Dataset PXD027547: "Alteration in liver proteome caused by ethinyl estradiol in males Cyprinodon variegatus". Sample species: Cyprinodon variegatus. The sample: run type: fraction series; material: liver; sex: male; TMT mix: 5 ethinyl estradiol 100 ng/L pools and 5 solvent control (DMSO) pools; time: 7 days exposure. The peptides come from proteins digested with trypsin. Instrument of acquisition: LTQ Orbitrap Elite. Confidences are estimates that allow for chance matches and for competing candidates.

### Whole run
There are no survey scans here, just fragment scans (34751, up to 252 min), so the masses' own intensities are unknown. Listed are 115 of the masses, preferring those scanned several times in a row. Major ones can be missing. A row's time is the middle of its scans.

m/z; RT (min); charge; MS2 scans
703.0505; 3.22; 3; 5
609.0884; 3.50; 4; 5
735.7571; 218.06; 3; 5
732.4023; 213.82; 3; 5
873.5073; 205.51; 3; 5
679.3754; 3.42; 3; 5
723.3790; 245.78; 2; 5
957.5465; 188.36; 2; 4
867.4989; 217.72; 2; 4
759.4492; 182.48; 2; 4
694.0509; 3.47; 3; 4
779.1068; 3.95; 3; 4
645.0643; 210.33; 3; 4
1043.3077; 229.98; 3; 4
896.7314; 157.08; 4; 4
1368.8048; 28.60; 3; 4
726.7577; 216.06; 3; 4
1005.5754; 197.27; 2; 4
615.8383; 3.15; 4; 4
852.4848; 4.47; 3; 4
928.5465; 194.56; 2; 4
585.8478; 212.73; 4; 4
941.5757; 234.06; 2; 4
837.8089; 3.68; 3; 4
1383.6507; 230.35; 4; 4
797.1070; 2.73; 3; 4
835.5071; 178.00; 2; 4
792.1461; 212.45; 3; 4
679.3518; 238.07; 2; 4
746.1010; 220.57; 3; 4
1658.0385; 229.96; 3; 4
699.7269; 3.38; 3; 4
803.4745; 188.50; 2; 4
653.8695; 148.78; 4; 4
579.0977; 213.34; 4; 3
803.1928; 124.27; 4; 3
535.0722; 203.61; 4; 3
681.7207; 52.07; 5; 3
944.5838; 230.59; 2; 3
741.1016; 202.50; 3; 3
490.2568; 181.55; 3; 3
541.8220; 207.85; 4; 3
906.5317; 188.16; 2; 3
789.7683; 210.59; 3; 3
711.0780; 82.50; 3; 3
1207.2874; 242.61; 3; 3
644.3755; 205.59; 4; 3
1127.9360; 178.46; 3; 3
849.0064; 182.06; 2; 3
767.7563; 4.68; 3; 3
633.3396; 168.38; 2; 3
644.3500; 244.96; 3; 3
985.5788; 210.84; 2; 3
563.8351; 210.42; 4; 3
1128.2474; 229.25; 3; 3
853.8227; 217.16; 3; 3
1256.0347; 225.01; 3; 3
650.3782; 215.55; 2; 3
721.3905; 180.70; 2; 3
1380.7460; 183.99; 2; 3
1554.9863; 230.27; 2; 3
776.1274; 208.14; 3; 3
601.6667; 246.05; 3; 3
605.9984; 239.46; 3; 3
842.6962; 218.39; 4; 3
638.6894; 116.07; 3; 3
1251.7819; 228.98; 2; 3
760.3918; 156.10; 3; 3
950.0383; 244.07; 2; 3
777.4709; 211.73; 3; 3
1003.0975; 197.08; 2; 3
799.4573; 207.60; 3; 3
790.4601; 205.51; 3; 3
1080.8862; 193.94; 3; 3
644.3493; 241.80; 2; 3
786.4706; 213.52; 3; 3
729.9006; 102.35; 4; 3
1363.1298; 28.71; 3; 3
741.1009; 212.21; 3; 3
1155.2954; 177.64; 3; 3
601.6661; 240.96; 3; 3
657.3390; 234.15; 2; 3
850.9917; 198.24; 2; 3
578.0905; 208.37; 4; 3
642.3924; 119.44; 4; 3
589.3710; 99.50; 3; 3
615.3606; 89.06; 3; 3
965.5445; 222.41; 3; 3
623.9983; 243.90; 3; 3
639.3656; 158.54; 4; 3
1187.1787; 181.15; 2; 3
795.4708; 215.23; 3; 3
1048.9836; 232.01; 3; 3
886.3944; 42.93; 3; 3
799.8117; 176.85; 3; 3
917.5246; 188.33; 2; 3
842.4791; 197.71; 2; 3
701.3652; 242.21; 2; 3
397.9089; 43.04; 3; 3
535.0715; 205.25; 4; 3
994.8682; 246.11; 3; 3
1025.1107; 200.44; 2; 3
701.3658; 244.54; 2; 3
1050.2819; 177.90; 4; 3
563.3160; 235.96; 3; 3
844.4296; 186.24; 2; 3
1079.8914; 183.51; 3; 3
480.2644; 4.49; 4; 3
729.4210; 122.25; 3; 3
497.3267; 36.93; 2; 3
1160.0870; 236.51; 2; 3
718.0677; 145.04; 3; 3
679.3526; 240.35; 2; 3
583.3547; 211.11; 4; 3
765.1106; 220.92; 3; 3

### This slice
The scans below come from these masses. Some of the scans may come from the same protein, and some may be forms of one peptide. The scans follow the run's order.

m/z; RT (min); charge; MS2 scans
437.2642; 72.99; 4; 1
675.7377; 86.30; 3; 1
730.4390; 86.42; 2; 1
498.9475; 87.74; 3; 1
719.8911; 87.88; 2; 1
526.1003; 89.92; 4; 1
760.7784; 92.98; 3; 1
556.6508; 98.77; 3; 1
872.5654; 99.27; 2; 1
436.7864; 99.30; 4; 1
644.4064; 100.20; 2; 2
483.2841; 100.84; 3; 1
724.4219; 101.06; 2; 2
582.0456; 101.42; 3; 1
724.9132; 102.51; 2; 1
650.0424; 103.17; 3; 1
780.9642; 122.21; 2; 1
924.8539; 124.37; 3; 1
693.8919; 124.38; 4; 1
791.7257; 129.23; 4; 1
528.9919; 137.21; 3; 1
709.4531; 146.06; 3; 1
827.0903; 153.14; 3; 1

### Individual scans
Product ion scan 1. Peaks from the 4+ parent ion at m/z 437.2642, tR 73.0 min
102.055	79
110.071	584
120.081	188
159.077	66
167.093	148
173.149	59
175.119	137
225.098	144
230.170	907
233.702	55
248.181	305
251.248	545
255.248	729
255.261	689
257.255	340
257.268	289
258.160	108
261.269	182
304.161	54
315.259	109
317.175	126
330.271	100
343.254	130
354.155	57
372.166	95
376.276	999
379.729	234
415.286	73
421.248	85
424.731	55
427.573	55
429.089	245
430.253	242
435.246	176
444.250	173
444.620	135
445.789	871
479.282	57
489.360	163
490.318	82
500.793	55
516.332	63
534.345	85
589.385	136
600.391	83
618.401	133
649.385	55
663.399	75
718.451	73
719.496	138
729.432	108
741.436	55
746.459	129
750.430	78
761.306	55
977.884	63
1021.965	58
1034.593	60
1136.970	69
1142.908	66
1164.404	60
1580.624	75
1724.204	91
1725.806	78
Peak annotations: y1 +K[TMT6plex] = 376.28; y2 +L = 489.36; y3 +E = 618.40; y4 +Q = 746.46; b2 +TG = 159.08; b3 +K[TMT6plex] = 516.33; b4 +F = 663.40; b5 +S = 750.43; b6^2+ +H = 444.25; b7^2+ +I = 500.79; y3-18 = 600.39; y4-17 = 729.43; b6-18^2+ = 435.25; int FSH-18 = 354.16; int FSH = 372.17; int GK[TMT6plex]FS = 649.39; imm E = 102.06; imm H = 110.07; imm F = 120.08; whole tag = 230.17
Peptide: TGK[TMT6plex]FSHIQELK[TMT6plex]
Confidence: 0.99
Source protein: Fatty acid-binding protein, liver-type (A0A3Q2GN34)

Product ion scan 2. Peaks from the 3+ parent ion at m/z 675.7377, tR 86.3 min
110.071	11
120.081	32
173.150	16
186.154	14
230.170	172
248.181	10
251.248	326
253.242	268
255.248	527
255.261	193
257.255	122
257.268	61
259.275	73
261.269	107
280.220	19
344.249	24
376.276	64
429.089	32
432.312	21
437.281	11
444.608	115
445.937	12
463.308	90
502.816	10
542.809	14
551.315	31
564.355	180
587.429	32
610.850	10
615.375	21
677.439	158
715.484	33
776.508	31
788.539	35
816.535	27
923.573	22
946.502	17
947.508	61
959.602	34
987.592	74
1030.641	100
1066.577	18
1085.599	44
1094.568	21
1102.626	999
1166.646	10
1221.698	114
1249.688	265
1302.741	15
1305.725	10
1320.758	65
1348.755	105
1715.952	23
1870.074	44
Peak annotations: y1 +K[TMT6plex] = 376.28; y2 +S = 463.31; y3 +T = 564.36; y4 +I = 677.44; y5 +V = 776.51; y6 +F = 923.57; b1 +[TMT6plex]-K[TMT6plex] = 587.43; b2 +Q = 715.48; b3 +T = 816.54; b4^2+ +G = 437.28; b5 +N = 987.59; b6 +D = 1102.63; b7 +F = 1249.69; b8 +V = 1348.76; b6-17 = 1085.60; b6-18^2+ = 542.81; a3 = 788.54; a5 = 959.60; a7 = 1221.70; imm F = 120.08; whole tag = 230.17
Peptide: [TMT6plex]-K[TMT6plex]QTGNDFVITSK[TMT6plex]
Confidence: 0.99
Source protein: Fatty acid-binding protein, liver-type (A0A3Q2GN34)

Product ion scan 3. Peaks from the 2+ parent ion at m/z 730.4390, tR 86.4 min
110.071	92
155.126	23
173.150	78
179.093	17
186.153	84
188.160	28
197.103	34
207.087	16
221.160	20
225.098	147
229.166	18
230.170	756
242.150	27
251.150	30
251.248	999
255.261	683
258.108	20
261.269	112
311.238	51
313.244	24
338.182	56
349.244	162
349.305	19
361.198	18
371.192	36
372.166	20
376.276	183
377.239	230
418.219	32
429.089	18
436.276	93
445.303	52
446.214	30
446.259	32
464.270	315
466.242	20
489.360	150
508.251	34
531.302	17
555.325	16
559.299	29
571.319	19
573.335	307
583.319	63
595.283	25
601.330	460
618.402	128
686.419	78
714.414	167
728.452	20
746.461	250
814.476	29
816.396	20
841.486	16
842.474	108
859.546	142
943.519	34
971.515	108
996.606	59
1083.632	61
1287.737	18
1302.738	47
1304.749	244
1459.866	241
Compared with scan 1, the neutral mass is about 286.16 Da lighter. Shared peaks include scan 1's y1, y2, y3 and y4. Shifted by that mass: that scan's b4 to 377.24 (b1 here), b5 to 464.27 (b2 here).
Peak annotations: y1 +K[TMT6plex] = 376.28; y2 +L = 489.36; y3 +E = 618.40; y4 +Q = 746.46; y5 +I = 859.55; y6 +H = 996.61; y7 +S = 1083.63; b1 +[TMT6plex]-F = 377.24; b2 +S = 464.27; b3 +H = 601.33; b4 +I = 714.41; b5 +Q = 842.47; b6 +E = 971.52; y4-18 = 728.45; b2-18 = 446.26; b3-18 = 583.32; a1 = 349.24; a2 = 436.28; a3 = 573.34; a4 = 686.42; a5 = 814.48; a6 = 943.52; p = 1459.87; int SH-28 = 197.10; int SH-18 = 207.09; int SH = 225.10; int IQ = 242.15; int HI = 251.15; int QE = 258.11; int SHI = 338.18; int IQE = 371.19; int SHIQ = 466.24; int HIQE = 508.25; imm H = 110.07; whole tag = 230.17
Peptide: [TMT6plex]-FSHIQELK[TMT6plex]
Confidence: 0.99
Source protein: Fatty acid-binding protein, liver-type (A0A3Q2GN34)

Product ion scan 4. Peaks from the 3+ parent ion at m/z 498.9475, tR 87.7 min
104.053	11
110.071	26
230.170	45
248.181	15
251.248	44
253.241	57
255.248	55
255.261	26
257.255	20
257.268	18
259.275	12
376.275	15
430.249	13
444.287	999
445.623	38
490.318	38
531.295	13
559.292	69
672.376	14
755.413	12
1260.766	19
Peak annotations: y1 +K[TMT6plex] = 376.28; y3 +GG = 490.32; b2 +[TMT6plex]-EA = 430.25; b3 +E = 559.29; b4 +I = 672.38; b5-18 = 755.41; a3 = 531.30; imm M = 104.05; whole tag = 230.17
Peptide: [TMT6plex]-EAEITTMGGK[TMT6plex]
Confidence: 0.90
Source protein: Fatty acid-binding protein, liver-type (A0A3Q2GN34)

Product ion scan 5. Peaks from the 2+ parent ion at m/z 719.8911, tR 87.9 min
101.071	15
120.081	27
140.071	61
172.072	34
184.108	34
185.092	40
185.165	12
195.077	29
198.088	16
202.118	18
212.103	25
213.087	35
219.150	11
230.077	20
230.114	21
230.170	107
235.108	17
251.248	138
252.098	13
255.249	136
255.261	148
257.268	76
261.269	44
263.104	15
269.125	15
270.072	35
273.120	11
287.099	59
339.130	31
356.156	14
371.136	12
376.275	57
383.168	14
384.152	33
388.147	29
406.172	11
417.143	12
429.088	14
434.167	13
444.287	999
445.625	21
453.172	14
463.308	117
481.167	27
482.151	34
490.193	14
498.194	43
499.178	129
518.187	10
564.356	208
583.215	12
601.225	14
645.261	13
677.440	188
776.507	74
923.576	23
Against scan 2, this peptide measures about 586.42 Da lighter. Shared peaks include that scan's y1, y2, y3, y4, y5 and y6. Shifted by that mass: scan 2's b3 to 230.11 (b2 here).
Peak annotations: y1 +K[TMT6plex] = 376.28; y2 +S = 463.31; y3 +T = 564.36; y4 +I = 677.44; y5 +V = 776.51; y6 +F = 923.58; b2 +QT = 230.11; b2-18 = 212.10; b2-17 = 213.09; b3-18 = 269.13; b4-18 = 383.17; b4-17 = 384.15; b5-18 = 498.19; b5-17 = 499.18; b6-18 = 645.26; a1 = 101.07; a2 = 202.12; int TGN = 273.12; int GND = 287.10; int TGND = 388.15; int GNDF = 434.17; imm F = 120.08; whole tag = 230.17
Peptide: QTGNDFVITSK[TMT6plex]
Confidence: 0.99
Source protein: Fatty acid-binding protein, liver-type (A0A3Q2GN34)

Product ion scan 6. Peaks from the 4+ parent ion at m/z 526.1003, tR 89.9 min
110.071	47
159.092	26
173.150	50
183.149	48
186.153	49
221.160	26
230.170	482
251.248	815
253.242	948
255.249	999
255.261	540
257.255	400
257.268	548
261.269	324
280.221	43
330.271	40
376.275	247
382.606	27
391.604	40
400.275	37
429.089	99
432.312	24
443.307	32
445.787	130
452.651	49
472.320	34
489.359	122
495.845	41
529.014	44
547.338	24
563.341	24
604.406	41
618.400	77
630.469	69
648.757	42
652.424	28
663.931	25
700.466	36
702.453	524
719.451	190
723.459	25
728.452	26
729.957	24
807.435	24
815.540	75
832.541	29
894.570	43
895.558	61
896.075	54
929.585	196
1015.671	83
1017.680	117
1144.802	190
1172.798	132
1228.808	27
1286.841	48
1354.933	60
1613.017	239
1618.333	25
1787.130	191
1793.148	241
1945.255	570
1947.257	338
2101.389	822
Peak annotations: y1 +K[TMT6plex] = 376.28; y2 +I = 489.36; y3 +E = 618.40; y4 +T = 719.45; y5 +I = 832.54; y6 +P = 929.59; y7 +K[TMT6plex] = 1286.84; y8^2+ +I = 700.47; b2 +[TMT6plex]-K[TMT6plex]D = 702.45; b3 +I = 815.54; b4 +K[TMT6plex] = 1172.80; b4^3+ = 391.60; b8 = 1613.02; a4 = 1144.80; whole tag = 230.17
Peptide: [TMT6plex]-K[TMT6plex]DIK[TMT6plex]PITEIK[TMT6plex]
Confidence: 0.99
Source protein: Fatty acid-binding protein, liver-type (A0A3Q2GN34)

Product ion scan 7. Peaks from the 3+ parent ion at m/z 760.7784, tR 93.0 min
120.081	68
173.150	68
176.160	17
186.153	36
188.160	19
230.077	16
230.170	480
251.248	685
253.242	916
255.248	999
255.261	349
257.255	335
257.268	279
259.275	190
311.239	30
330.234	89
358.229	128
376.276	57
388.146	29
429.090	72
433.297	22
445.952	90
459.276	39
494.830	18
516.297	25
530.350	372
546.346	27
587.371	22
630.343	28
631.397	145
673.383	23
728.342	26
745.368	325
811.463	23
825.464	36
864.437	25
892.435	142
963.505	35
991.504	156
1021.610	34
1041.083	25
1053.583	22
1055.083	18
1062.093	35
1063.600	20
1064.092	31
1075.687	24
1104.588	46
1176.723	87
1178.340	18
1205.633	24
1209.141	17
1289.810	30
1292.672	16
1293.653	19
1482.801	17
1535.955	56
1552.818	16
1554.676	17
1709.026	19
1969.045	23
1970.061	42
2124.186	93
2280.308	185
Peak annotations: y1 +K[TMT6plex] = 376.28; y2 +G = 433.30; y3 +P = 530.35; y4 +T = 631.40; y5^2+ +K[TMT6plex] = 494.83; y6 +S = 1075.69; y8 +IT = 1289.81; y10 +FV = 1535.96; b1 +[TMT6plex]-Q = 358.23; b2 +T = 459.28; b3 +G = 516.30; b4 +N = 630.34; b5 +D = 745.37; b6 +F = 892.44; b7 +V = 991.50; b8 +I = 1104.59; b9 +T = 1205.63; b10 +S = 1292.67; b11^2+ +K[TMT6plex] = 825.46; b5-17 = 728.34; a1 = 330.23; a6 = 864.44; a7 = 963.51; p = 2280.31; int TGND = 388.15; int TSK[TMT6plex] = 546.35; imm F = 120.08; whole tag = 230.17
Peptide: [TMT6plex]-QTGNDFVITSK[TMT6plex]TPGK[TMT6plex]
Confidence: 0.99
Source protein: Fatty acid-binding protein, liver-type (A0A3Q2GN34)

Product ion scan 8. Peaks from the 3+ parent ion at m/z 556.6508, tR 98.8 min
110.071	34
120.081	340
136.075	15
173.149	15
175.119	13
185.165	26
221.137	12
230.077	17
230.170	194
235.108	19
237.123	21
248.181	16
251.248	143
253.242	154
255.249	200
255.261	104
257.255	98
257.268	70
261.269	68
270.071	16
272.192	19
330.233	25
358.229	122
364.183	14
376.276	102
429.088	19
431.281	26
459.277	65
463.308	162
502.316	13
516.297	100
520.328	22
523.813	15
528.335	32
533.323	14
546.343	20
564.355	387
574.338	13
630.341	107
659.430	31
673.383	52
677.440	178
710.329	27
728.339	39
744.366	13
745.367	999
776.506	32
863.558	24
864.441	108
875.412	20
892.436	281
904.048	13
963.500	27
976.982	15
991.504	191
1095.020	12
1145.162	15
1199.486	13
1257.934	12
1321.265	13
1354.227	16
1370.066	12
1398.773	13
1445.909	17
Compared with scan 5, the neutral mass is about 229.16 Da heavier. Shared peaks include that scan's y1, y2, y3, y4 and y5. Shifted by that mass: that scan's b2 to 459.28.
Peak annotations: y1 +K[TMT6plex] = 376.28; y2 +S = 463.31; y3 +T = 564.36; y4 +I = 677.44; y5 +V = 776.51; b1 +[TMT6plex]-Q = 358.23; b2 +T = 459.28; b3 +G = 516.30; b4 +N = 630.34; b5 +D = 745.37; b6 +F = 892.44; b7 +V = 991.50; y3-18 = 546.34; y4-18 = 659.43; b5-17 = 728.34; b6-17 = 875.41; a1 = 330.23; a2 = 431.28; a6 = 864.44; int ND = 230.08; imm F = 120.08; whole tag = 230.17
Peptide: [TMT6plex]-QTGNDFVITSK[TMT6plex]
Confidence: 0.99
Source protein: Fatty acid-binding protein, liver-type (A0A3Q2GN34)

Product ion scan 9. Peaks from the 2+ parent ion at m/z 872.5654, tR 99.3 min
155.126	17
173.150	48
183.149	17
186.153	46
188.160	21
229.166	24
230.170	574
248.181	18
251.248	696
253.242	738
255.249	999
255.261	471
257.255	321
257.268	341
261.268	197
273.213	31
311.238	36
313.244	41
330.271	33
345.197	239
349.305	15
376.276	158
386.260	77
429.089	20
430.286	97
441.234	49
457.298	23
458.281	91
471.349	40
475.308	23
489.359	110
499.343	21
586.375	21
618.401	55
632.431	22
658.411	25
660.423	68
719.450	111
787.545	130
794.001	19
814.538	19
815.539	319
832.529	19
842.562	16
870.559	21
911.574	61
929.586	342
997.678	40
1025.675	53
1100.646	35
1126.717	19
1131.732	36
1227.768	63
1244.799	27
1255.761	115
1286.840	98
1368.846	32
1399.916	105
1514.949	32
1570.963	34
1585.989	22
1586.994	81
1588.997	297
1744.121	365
Against scan 6, the neutral mass is about 357.26 Da lighter. Shared peaks include scan 6's y1, y2, y3, y4, y5, y6 and y7. Moved by the same mass: that scan's b2 to 345.20 (b1 here), b3 to 458.28 (b2 here), b4 to 815.54 (b3 here), b8 to 1255.76 (b7 here).
Peak annotations: y1 +K[TMT6plex] = 376.28; y2 +I = 489.36; y3 +E = 618.40; y4 +T = 719.45; y5 +I = 832.53; y6 +P = 929.59; y7 +K[TMT6plex] = 1286.84; y8 +I = 1399.92; b1 +[TMT6plex]-D = 345.20; b2 +I = 458.28; b3 +K[TMT6plex] = 815.54; b5 +PI = 1025.68; b6 +T = 1126.72; b7 +E = 1255.76; b8 +I = 1368.85; y2-18 = 471.35; y6-18 = 911.57; a2 = 430.29; a3 = 787.55; a5 = 997.68; a7 = 1227.77; p = 1744.12; int PITE = 441.23; whole tag = 230.17
Peptide: [TMT6plex]-DIK[TMT6plex]PITEIK[TMT6plex]
Confidence: 0.99
Source protein: Fatty acid-binding protein, liver-type (A0A3Q2GN34)

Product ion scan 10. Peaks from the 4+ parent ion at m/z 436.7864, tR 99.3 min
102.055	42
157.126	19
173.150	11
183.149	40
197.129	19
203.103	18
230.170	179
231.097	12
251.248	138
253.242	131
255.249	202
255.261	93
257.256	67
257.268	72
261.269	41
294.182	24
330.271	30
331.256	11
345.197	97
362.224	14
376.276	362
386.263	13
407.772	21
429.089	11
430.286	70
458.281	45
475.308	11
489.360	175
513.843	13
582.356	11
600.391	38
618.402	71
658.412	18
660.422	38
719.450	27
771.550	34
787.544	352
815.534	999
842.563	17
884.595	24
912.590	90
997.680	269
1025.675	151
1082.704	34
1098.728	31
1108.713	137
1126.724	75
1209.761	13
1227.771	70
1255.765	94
The same neutral mass as scan 9, in a different charge state and at about the same time. Shared peaks include scan 9's b3, b5, b6, b7, y1, y2, y3 and y4.
Peak annotations: y1 +K[TMT6plex] = 376.28; y2 +I = 489.36; y3 +E = 618.40; y4 +T = 719.45; b1 +[TMT6plex]-D = 345.20; b2 +I = 458.28; b3 +K[TMT6plex] = 815.53; b4 +P = 912.59; b5 +I = 1025.68; b6 +T = 1126.72; b7 +E = 1255.77; y3-18 = 600.39; b6-18 = 1108.71; a2 = 430.29; a3 = 787.54; a4 = 884.60; a5 = 997.68; a6 = 1098.73; a7 = 1227.77; int TE-28 = 203.10; int TE = 231.10; imm E = 102.06; whole tag = 230.17
Peptide: [TMT6plex]-DIK[TMT6plex]PITEIK[TMT6plex]
Confidence: 0.99
Source protein: Fatty acid-binding protein, liver-type (A0A3Q2GN34)

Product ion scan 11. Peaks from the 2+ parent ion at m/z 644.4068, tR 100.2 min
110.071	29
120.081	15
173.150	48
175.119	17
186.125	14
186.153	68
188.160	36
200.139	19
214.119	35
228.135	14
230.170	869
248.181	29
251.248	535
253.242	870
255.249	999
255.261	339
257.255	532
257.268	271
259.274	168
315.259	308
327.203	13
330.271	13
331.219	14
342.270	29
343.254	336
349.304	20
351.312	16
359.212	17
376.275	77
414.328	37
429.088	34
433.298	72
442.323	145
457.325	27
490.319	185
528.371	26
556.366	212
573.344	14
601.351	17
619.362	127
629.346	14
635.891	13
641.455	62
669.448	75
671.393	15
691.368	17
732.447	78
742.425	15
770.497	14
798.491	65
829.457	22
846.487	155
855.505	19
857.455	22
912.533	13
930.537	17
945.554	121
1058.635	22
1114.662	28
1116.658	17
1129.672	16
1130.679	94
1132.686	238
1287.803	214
Peak annotations: y1 +K[TMT6plex] = 376.28; y2 +G = 433.30; y3 +G = 490.32; y4 +E = 619.36; y5 +L = 732.45; y6 +N = 846.49; y7 +V = 945.55; b1 +[TMT6plex]-I = 343.25; b2 +V = 442.32; b3 +N = 556.37; b4 +L = 669.45; b5 +E = 798.49; b6 +G = 855.51; b7 +G = 912.53; y4-18 = 601.35; y6-17 = 829.46; a1 = 315.26; a2 = 414.33; a3 = 528.37; a4 = 641.46; a5 = 770.50; p-17^2+ = 635.89; p = 1287.80; int VNL = 327.20; whole tag = 230.17
Peptide: [TMT6plex]-IVNLEGGK[TMT6plex]
Confidence: 0.99
Source protein: Fatty acid-binding protein, liver-type (A0A3Q2GN34)

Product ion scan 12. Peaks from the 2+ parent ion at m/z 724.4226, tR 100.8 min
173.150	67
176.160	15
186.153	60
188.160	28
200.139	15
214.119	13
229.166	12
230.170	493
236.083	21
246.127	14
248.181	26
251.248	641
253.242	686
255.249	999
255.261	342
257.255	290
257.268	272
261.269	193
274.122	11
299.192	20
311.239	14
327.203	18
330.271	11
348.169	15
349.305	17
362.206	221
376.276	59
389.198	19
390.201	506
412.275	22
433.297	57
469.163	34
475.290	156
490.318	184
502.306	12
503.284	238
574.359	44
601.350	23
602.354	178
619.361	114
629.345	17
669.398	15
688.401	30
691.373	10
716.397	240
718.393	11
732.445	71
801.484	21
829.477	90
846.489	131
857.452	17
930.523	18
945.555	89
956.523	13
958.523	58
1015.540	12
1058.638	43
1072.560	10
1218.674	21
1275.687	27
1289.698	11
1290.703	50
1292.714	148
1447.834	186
Against scan 11, this peptide measures about 160.03 Da heavier. Shared peaks include that scan's y1, y2, y3, y4, y5, y6 and y7. Moved by the same mass: that scan's b1 to 503.28 (b2 here), b2 to 602.35 (b3 here), b3 to 716.40 (b4 here), b4 to 829.48 (b5 here), b5 to 958.52 (b6 here).
Peak annotations: y1 +K[TMT6plex] = 376.28; y2 +G = 433.30; y3 +G = 490.32; y4 +E = 619.36; y5 +L = 732.45; y6 +N = 846.49; y7 +V = 945.56; y8 +I = 1058.64; b1 +[TMT6plex]-C[Carbamidomethyl] = 390.20; b2 +I = 503.28; b3 +V = 602.35; b4 +N = 716.40; b5 +L = 829.48; b6 +E = 958.52; b7 +G = 1015.54; b8 +G = 1072.56; y4-18 = 601.35; a1 = 362.21; a2 = 475.29; a3 = 574.36; a4 = 688.40; a5 = 801.48; a6 = 930.52; p = 1447.83; int IVN = 327.20; whole tag = 230.17
Peptide: [TMT6plex]-C[Carbamidomethyl]IVNLEGGK[TMT6plex]
Confidence: 0.99
Source protein: Fatty acid-binding protein, liver-type (A0A3Q2GN34)

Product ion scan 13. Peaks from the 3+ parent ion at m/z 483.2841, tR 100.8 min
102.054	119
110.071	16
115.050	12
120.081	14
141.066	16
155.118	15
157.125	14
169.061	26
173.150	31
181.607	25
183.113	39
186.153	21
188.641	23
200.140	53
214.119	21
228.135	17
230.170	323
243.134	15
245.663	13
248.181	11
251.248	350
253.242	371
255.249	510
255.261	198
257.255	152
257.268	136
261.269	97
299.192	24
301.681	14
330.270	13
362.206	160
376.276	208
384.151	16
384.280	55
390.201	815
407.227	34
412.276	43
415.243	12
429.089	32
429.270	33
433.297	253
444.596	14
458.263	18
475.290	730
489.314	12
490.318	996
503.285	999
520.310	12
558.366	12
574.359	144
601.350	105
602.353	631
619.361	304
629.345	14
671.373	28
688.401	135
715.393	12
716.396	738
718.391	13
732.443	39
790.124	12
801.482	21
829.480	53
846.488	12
Same neutral mass as scan 12, at another charge and at about the same time. Recurring here: scan 12's b4, b5, y1, y2, y3, y4, y5 and y6.
Peak annotations: y1 +K[TMT6plex] = 376.28; y1^2+ = 188.64; y2 +G = 433.30; y3 +G = 490.32; y3^2+ = 245.66; y4 +E = 619.36; y5 +L = 732.44; y6 +N = 846.49; b1 +[TMT6plex]-C[Carbamidomethyl] = 390.20; b2 +I = 503.29; b3 +V = 602.35; b4 +N = 716.40; b5 +L = 829.48; y4-18 = 601.35; a1 = 362.21; a2 = 475.29; a3 = 574.36; a4 = 688.40; a5 = 801.48; int GG = 115.05; int NL-28 = 200.14; int VN = 214.12; int NL = 228.14; int LE = 243.13; imm E = 102.05; whole tag = 230.17
Peptide: [TMT6plex]-C[Carbamidomethyl]IVNLEGGK[TMT6plex]
Confidence: 0.99
Source protein: Fatty acid-binding protein, liver-type (A0A3Q2GN34)

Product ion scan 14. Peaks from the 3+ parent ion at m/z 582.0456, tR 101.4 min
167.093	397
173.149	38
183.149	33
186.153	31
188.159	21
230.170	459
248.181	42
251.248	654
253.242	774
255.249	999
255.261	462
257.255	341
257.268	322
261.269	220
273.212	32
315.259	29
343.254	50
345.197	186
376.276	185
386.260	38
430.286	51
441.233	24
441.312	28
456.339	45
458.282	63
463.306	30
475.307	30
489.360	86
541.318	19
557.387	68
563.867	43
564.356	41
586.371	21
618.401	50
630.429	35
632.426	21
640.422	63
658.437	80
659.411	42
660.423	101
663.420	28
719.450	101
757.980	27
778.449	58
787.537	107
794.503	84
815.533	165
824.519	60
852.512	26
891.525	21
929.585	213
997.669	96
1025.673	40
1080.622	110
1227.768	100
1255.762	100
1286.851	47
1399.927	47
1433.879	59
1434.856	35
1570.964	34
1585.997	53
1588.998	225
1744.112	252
Same neutral mass as scan 9, in a different charge state, but 2 min later. The peaks in common include that scan's b7, y1, y2, y3, y4, y6, y7 and y8.
Peak annotations: y1 +K[TMT6plex] = 376.28; y2 +I = 489.36; y3 +E = 618.40; y4 +T = 719.45; y6 +PI = 929.59; y7 +K[TMT6plex] = 1286.85; y8 +I = 1399.93; b1 +[TMT6plex]-D = 345.20; b2 +I = 458.28; b3 +K[TMT6plex] = 815.53; b5 +PI = 1025.67; b6^2+ +T = 563.87; b7 +E = 1255.76; a2 = 430.29; a3 = 787.54; a7 = 1227.77; p = 1744.11; whole tag = 230.17
Peptide: [TMT6plex]-DIK[TMT6plex]PITEIK[TMT6plex]
Confidence: 0.99
Source protein: Fatty acid-binding protein, liver-type (A0A3Q2GN34)

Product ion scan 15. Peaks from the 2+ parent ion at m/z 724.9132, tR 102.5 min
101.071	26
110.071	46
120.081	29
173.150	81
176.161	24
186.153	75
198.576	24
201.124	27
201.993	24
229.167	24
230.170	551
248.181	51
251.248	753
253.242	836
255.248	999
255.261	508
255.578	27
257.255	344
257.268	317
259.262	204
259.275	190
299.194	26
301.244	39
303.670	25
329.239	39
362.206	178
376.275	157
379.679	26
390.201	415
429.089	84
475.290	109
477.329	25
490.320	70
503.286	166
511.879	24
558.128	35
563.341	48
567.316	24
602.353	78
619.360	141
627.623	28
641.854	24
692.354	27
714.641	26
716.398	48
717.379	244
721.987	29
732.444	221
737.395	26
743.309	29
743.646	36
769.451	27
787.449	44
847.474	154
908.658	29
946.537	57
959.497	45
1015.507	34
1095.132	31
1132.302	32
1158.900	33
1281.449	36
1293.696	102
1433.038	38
Relative to scan 12, the neutral mass is about 0.98 Da heavier. Shared peaks include scan 12's b1, b2, b3, y1, y3, y4 and y5. Moved by the same mass: that scan's b4 to 717.38, b6 to 959.50, y6 to 847.47, y7 to 946.54.
Peak annotations: y1 +K[TMT6plex] = 376.28; y3 +GG = 490.32; y4 +E = 619.36; y5 +L = 732.44; y6 +N[Deamidated] = 847.47; y7 +V = 946.54; b1 +[TMT6plex]-C[Carbamidomethyl] = 390.20; b2 +I = 503.29; b3 +V = 602.35; b4 +N[Deamidated] = 717.38; b6 +LE = 959.50; a1 = 362.21; a2 = 475.29; p-17^2+ = 716.40; whole tag = 230.17
Peptide: [TMT6plex]-C[Carbamidomethyl]IVN[Deamidated]LEGGK[TMT6plex]
Confidence: 0.99
Source protein: Fatty acid-binding protein, liver-type (A0A3Q2GN34)

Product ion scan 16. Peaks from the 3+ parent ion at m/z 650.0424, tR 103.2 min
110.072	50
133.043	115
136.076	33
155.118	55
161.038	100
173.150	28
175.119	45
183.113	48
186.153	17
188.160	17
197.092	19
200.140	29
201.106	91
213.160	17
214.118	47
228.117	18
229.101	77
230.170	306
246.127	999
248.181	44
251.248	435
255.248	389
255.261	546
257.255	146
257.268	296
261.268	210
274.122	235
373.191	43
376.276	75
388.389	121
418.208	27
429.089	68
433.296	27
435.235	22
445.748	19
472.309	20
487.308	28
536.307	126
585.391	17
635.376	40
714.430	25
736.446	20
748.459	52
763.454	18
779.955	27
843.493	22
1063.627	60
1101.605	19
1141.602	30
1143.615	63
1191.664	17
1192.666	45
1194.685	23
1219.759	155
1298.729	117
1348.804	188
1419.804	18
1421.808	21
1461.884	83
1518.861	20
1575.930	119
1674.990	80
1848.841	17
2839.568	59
Peak annotations: y1 +K[TMT6plex] = 376.28; y2 +C[Carbamidomethyl] = 536.31; y3 +V = 635.38; y4 +L = 748.46; y7 +GGK[TMT6plex] = 1219.76; y8 +E = 1348.80; y9 +L = 1461.88; y10 +N = 1575.93; y11 +V = 1674.99; b2 +C[Carbamidomethyl]I = 274.12; b3 +V = 373.19; y10-17^2+ = 779.96; a1 = 133.04; a2 = 246.13; int GGK[TMT6plex] = 472.31; int GGK[TMT6plex]L = 585.39; whole tag = 230.17
Peptide: C[Carbamidomethyl]IVNLEGGK[TMT6plex]LVC[Carbamidomethyl]K[TMT6plex]
Confidence: 0.99
Source protein: Fatty acid-binding protein, liver-type (A0A3Q2GN34)

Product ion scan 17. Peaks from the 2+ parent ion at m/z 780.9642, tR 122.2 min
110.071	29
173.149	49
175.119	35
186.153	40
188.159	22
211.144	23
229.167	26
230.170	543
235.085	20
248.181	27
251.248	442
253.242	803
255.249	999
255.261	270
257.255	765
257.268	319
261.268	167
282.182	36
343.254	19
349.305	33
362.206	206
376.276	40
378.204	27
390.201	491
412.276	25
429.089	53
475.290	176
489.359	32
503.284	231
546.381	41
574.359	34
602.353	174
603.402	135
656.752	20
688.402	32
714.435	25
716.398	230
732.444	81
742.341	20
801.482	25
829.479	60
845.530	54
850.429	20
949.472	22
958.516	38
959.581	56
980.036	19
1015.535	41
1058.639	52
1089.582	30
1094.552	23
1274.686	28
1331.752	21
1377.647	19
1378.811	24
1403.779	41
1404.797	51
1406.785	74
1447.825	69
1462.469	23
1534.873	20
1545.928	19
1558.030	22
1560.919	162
Compared with scan 12, this peptide measures about 113.08 Da heavier. Shared peaks include scan 12's b1, b2, b3, b4, b5, b6 and b7. Shifted by that mass: that scan's y1 to 489.36 (y2 here), y2 to 546.38 (y3 here), y3 to 603.40 (y4 here), y4 to 732.44 (y5 here), y5 to 845.53 (y6 here).
Peak annotations: y2 +K[TMT6plex]L = 489.36; y3 +G = 546.38; y4 +G = 603.40; y5 +E = 732.44; y6 +L = 845.53; y8 +VN = 1058.64; b1 +[TMT6plex]-C[Carbamidomethyl] = 390.20; b2 +I = 503.28; b3 +V = 602.35; b4 +N = 716.40; b5 +L = 829.48; b6 +E = 958.52; b7 +G = 1015.54; y5-18 = 714.44; a1 = 362.21; a2 = 475.29; a3 = 574.36; a4 = 688.40; a5 = 801.48; p = 1560.92; whole tag = 230.17
Peptide: [TMT6plex]-C[Carbamidomethyl]IVNLEGGK[TMT6plex]L
Confidence: 0.99
Source protein: Fatty acid-binding protein, liver-type (A0A3Q2GN34)

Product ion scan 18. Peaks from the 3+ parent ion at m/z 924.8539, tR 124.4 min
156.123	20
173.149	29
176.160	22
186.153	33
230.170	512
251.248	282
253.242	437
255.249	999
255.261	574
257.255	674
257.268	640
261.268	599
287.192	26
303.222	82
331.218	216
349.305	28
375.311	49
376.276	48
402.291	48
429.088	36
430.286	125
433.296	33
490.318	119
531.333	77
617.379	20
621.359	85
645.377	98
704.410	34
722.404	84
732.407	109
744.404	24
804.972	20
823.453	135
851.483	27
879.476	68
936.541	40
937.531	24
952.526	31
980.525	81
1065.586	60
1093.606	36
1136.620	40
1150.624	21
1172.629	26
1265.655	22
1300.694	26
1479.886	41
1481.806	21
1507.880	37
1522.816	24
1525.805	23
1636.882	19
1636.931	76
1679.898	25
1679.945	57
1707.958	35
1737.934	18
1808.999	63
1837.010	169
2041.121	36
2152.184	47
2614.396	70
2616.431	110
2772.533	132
Relative to scan 4, the neutral mass is about 1277.72 Da heavier. The peaks in common include that scan's y1 and y3. Moved by the same mass: scan 4's b2 to 1707.96 (b12 here), b3 to 1837.01 (b13 here).
Peak annotations: y1 +K[TMT6plex] = 376.28; y2 +G = 433.30; y3 +G = 490.32; y4 +M = 621.36; y5 +T = 722.40; y6 +T = 823.45; y7 +I = 936.54; y8 +E = 1065.59; y9 +A = 1136.62; y10 +E = 1265.66; y12 +GK[TMT6plex] = 1679.95; y15 +FTI = 2041.12; b1 +[TMT6plex]-T = 331.22; b2 +V = 430.29; b3 +T = 531.33; b4 +N = 645.38; b5 +S = 732.41; b6 +F = 879.48; b7 +T = 980.53; b8 +I = 1093.61; b9 +G = 1150.62; b10 +K[TMT6plex] = 1507.88; b11 +E = 1636.93; b12 +A = 1707.96; b13 +E = 1837.01; b16 +ITT = 2152.18; a1 = 303.22; a2 = 402.29; a4 = 617.38; a5 = 704.41; a6 = 851.48; a7 = 952.53; a10 = 1479.89; p = 2772.53; whole tag = 230.17
Peptide: [TMT6plex]-TVTNSFTIGK[TMT6plex]EAEITTMGGK[TMT6plex]
Confidence: 0.99
Source protein: Fatty acid-binding protein, liver-type (A0A3Q2GN34)

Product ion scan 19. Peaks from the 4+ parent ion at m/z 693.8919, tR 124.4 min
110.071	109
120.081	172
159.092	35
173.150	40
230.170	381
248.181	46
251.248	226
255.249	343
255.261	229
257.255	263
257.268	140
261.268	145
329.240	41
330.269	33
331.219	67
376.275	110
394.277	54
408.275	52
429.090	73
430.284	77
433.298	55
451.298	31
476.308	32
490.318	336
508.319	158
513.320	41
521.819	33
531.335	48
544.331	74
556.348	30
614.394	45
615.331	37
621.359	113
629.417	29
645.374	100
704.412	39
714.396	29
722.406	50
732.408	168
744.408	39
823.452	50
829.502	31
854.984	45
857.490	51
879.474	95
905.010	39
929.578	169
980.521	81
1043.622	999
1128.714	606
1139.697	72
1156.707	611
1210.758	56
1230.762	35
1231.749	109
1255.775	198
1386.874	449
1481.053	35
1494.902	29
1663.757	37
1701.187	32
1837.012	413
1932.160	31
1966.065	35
The same neutral mass as scan 18, at another charge and at about the same time. Shared peaks include that scan's b7, b13, y1, y2, y3, y4, y5 and y6.
Peak annotations: y1 +K[TMT6plex] = 376.28; y2 +G = 433.30; y3 +G = 490.32; y4 +M = 621.36; y5 +T = 722.41; y6 +T = 823.45; b1 +[TMT6plex]-T = 331.22; b2 +V = 430.28; b3 +T = 531.34; b4 +N = 645.37; b5 +S = 732.41; b6 +F = 879.47; b7 +T = 980.52; b13 = 1837.01; b3-18 = 513.32; b5-18 = 714.40; a5 = 704.41; int GK[TMT6plex]E = 544.33; int TIGK[TMT6plex] = 629.42; imm F = 120.08; whole tag = 230.17
Peptide: [TMT6plex]-TVTNSFTIGK[TMT6plex]EAEITTMGGK[TMT6plex]
Confidence: 0.99
Source protein: Fatty acid-binding protein, liver-type (A0A3Q2GN34)

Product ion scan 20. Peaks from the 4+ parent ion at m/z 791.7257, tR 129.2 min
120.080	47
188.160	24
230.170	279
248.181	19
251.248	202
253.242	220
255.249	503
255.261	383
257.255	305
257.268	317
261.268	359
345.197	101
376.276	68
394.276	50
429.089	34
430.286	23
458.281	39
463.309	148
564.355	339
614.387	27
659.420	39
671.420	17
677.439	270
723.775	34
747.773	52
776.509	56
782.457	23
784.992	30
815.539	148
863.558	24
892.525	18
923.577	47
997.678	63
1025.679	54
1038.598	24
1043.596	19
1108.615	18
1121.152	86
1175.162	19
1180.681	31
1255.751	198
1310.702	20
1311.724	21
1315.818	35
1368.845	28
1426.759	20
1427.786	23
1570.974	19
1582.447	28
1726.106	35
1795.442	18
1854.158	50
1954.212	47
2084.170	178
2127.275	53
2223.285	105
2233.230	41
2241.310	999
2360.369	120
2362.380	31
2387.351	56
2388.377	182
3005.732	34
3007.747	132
Relative to scan 2, this peptide measures about 1138.68 Da heavier. Recurring here: scan 2's y1, y2, y3, y4, y5 and y6. Shifted by that mass: that scan's b1 to 1726.11 (b9 here), b2 to 1854.16 (b10 here), b6 to 2241.31 (b14 here), b7 to 2388.38 (b15 here).
Peak annotations: y1 +K[TMT6plex] = 376.28; y2 +S = 463.31; y3 +T = 564.36; y4 +I = 677.44; y5 +V = 776.51; y6 +F = 923.58; y7 +D = 1038.60; y10 +TGN = 1310.70; y17^2+ = 1175.16; b1 +[TMT6plex]-D = 345.20; b2 +I = 458.28; b3 +K[TMT6plex] = 815.54; b5 +PI = 1025.68; b7 +TE = 1255.75; b8 +I = 1368.85; b9 +K[TMT6plex] = 1726.11; b9^2+ = 863.56; b10 +Q = 1854.16; b12^3+ +TG = 671.42; b14 +ND = 2241.31; b14^2+ = 1121.15; b14^3+ = 747.77; b15 +F = 2388.38; y4-18 = 659.42; b14-18 = 2223.29; a2 = 430.29; a5 = 997.68; a15 = 2360.37; p^2+ = 1582.45; imm F = 120.08; whole tag = 230.17
Peptide: [TMT6plex]-DIK[TMT6plex]PITEIK[TMT6plex]QTGNDFVITSK[TMT6plex]
Confidence: 0.99
Source protein: Fatty acid-binding protein, liver-type (A0A3Q2GN34)

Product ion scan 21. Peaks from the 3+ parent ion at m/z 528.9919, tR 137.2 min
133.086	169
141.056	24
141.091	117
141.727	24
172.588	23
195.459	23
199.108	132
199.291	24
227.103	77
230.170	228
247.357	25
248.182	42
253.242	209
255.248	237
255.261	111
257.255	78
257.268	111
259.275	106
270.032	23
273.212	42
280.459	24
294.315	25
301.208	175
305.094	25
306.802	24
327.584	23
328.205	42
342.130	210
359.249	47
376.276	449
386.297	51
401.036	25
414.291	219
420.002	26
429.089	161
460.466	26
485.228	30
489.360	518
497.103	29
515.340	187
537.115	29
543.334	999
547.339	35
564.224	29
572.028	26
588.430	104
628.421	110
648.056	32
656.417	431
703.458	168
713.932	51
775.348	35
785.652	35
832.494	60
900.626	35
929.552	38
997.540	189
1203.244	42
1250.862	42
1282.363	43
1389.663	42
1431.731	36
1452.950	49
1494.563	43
Peak annotations: y1 +K[TMT6plex] = 376.28; y2 +I = 489.36; y3 +V = 588.43; y4 +D = 703.46; y5 +E = 832.49; y6 +P = 929.55; b1 +[TMT6plex]-A = 301.21; b2 +L = 414.29; b3 +E = 543.33; b4 +L = 656.42; b7 +PED = 997.54; y1-17 = 359.25; a1 = 273.21; a2 = 386.30; a3 = 515.34; a4 = 628.42; int PE-28 = 199.11; int PE = 227.10; int PED = 342.13; whole tag = 230.17
Peptide: [TMT6plex]-ALELPEDVIK[TMT6plex]
Confidence: 0.99
Source protein: Fatty acid-binding protein, liver-type (A0A3Q2GN34)

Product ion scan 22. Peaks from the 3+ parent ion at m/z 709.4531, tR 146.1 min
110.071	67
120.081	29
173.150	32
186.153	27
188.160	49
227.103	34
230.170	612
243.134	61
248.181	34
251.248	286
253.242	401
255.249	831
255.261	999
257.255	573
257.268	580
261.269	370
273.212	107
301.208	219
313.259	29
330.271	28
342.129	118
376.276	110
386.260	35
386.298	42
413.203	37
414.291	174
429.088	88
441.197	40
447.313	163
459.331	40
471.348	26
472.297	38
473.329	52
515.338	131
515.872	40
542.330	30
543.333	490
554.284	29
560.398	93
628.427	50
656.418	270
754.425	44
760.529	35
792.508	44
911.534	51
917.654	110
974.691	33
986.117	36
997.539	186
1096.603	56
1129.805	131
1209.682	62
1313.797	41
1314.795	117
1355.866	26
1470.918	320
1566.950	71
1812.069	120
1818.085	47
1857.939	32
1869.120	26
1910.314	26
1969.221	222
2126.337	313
Relative to scan 21, the neutral mass is about 541.38 Da heavier. Shared peaks include scan 21's b1, b2, b3, b4, b7 and y1. Shifted by that mass: scan 21's y3 to 1129.81 (y6 here), y6 to 1470.92 (y9 here).
Peak annotations: y1 +K[TMT6plex] = 376.28; y2 +A = 447.31; y3 +I = 560.40; y4 +K[TMT6plex] = 917.65; y4^2+ = 459.33; y5^2+ +I = 515.87; y6 +V = 1129.81; y9 +PED = 1470.92; y10^2+ +L = 792.51; b1 +[TMT6plex]-A = 301.21; b2 +L = 414.29; b3 +E = 543.33; b4 +L = 656.42; b7 +PED = 997.54; b8 +V = 1096.60; b9 +I = 1209.68; b10 +K[TMT6plex] = 1566.95; y8-18 = 1355.87; a1 = 273.21; a2 = 386.30; a3 = 515.34; a4 = 628.43; p = 2126.34; int PED = 342.13; int PEDV = 441.20; int PEDVI = 554.28; int PEDVIK[TMT6plex] = 911.53; whole tag = 230.17
Peptide: [TMT6plex]-ALELPEDVIK[TMT6plex]IAK[TMT6plex]
Confidence: 0.99
Source protein: Fatty acid-binding protein, liver-type (A0A3Q2GN34)

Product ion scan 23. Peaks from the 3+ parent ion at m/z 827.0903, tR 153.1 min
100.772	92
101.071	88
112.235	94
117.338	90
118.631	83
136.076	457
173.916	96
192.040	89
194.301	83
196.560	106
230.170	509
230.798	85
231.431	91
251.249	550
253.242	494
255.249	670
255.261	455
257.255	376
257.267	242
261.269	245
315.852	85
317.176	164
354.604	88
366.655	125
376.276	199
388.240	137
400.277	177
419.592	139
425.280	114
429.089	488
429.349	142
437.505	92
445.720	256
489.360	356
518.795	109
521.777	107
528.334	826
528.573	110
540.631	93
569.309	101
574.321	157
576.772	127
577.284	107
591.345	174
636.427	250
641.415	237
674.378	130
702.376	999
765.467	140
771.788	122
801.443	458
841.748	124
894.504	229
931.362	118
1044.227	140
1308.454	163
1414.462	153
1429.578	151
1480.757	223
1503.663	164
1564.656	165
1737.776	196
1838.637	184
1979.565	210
Peak annotations: y1 +K[TMT6plex] = 376.28; y2 +L = 489.36; y3 +F = 636.43; y4 +E = 765.47; y5 +E = 894.50; b2 +[TMT6plex]-GT = 388.24; b3 +W = 574.32; b4 +Q = 702.38; b5 +V = 801.44; a4 = 674.38; imm Q = 101.07; imm Y = 136.08; whole tag = 230.17
Peptide: [TMT6plex]-GTWQVYSQENYEEFLK[TMT6plex]
Confidence: 0.99
Source protein: Fatty acid-binding protein, liver-type (A0A3Q2GN34)

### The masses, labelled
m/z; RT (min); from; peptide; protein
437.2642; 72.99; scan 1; TGK[TMT6plex]FSHIQELK[TMT6plex]; Fatty acid-binding protein, liver-type (A0A3Q2GN34)
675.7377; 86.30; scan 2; [TMT6plex]-K[TMT6plex]QTGNDFVITSK[TMT6plex]; Fatty acid-binding protein, liver-type (A0A3Q2GN34)
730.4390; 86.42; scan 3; [TMT6plex]-FSHIQELK[TMT6plex]; Fatty acid-binding protein, liver-type (A0A3Q2GN34)
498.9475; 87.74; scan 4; [TMT6plex]-EAEITTMGGK[TMT6plex]; Fatty acid-binding protein, liver-type (A0A3Q2GN34)
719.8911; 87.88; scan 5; QTGNDFVITSK[TMT6plex]; Fatty acid-binding protein, liver-type (A0A3Q2GN34)
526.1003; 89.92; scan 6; [TMT6plex]-K[TMT6plex]DIK[TMT6plex]PITEIK[TMT6plex]; Fatty acid-binding protein, liver-type (A0A3Q2GN34)
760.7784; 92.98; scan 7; [TMT6plex]-QTGNDFVITSK[TMT6plex]TPGK[TMT6plex]; Fatty acid-binding protein, liver-type (A0A3Q2GN34)
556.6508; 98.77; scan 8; [TMT6plex]-QTGNDFVITSK[TMT6plex]; Fatty acid-binding protein, liver-type (A0A3Q2GN34)
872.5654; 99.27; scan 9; [TMT6plex]-DIK[TMT6plex]PITEIK[TMT6plex]; Fatty acid-binding protein, liver-type (A0A3Q2GN34)
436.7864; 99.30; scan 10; [TMT6plex]-DIK[TMT6plex]PITEIK[TMT6plex]; Fatty acid-binding protein, liver-type (A0A3Q2GN34)
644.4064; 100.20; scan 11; [TMT6plex]-IVNLEGGK[TMT6plex]; Fatty acid-binding protein, liver-type (A0A3Q2GN34)
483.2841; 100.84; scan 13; [TMT6plex]-C[Carbamidomethyl]IVNLEGGK[TMT6plex]; Fatty acid-binding protein, liver-type (A0A3Q2GN34)
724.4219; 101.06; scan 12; [TMT6plex]-C[Carbamidomethyl]IVNLEGGK[TMT6plex]; Fatty acid-binding protein, liver-type (A0A3Q2GN34)
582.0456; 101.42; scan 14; [TMT6plex]-DIK[TMT6plex]PITEIK[TMT6plex]; Fatty acid-binding protein, liver-type (A0A3Q2GN34)
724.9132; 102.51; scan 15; [TMT6plex]-C[Carbamidomethyl]IVN[Deamidated]LEGGK[TMT6plex]; Fatty acid-binding protein, liver-type (A0A3Q2GN34)
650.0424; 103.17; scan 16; C[Carbamidomethyl]IVNLEGGK[TMT6plex]LVC[Carbamidomethyl]K[TMT6plex]; Fatty acid-binding protein, liver-type (A0A3Q2GN34)
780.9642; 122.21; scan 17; [TMT6plex]-C[Carbamidomethyl]IVNLEGGK[TMT6plex]L; Fatty acid-binding protein, liver-type (A0A3Q2GN34)
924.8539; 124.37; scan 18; [TMT6plex]-TVTNSFTIGK[TMT6plex]EAEITTMGGK[TMT6plex]; Fatty acid-binding protein, liver-type (A0A3Q2GN34)
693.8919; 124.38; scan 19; [TMT6plex]-TVTNSFTIGK[TMT6plex]EAEITTMGGK[TMT6plex]; Fatty acid-binding protein, liver-type (A0A3Q2GN34)
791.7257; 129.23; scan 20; [TMT6plex]-DIK[TMT6plex]PITEIK[TMT6plex]QTGNDFVITSK[TMT6plex]; Fatty acid-binding protein, liver-type (A0A3Q2GN34)
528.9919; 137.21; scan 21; [TMT6plex]-ALELPEDVIK[TMT6plex]; Fatty acid-binding protein, liver-type (A0A3Q2GN34)
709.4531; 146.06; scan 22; [TMT6plex]-ALELPEDVIK[TMT6plex]IAK[TMT6plex]; Fatty acid-binding protein, liver-type (A0A3Q2GN34)
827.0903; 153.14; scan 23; [TMT6plex]-GTWQVYSQENYEEFLK[TMT6plex]; Fatty acid-binding protein, liver-type (A0A3Q2GN34)

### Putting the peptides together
- Scans 1, 2, 3, 4, 5, 6, 7, 8, 9, 10, 11, 12, 13, 14, 15, 16, 17, 18, 19, 20, 21, 22 and 23: 17 peptides of Fatty acid-binding protein, liver-type (A0A3Q2GN34). These scans cover residues 5-77 and 81-104 of its 126 residues.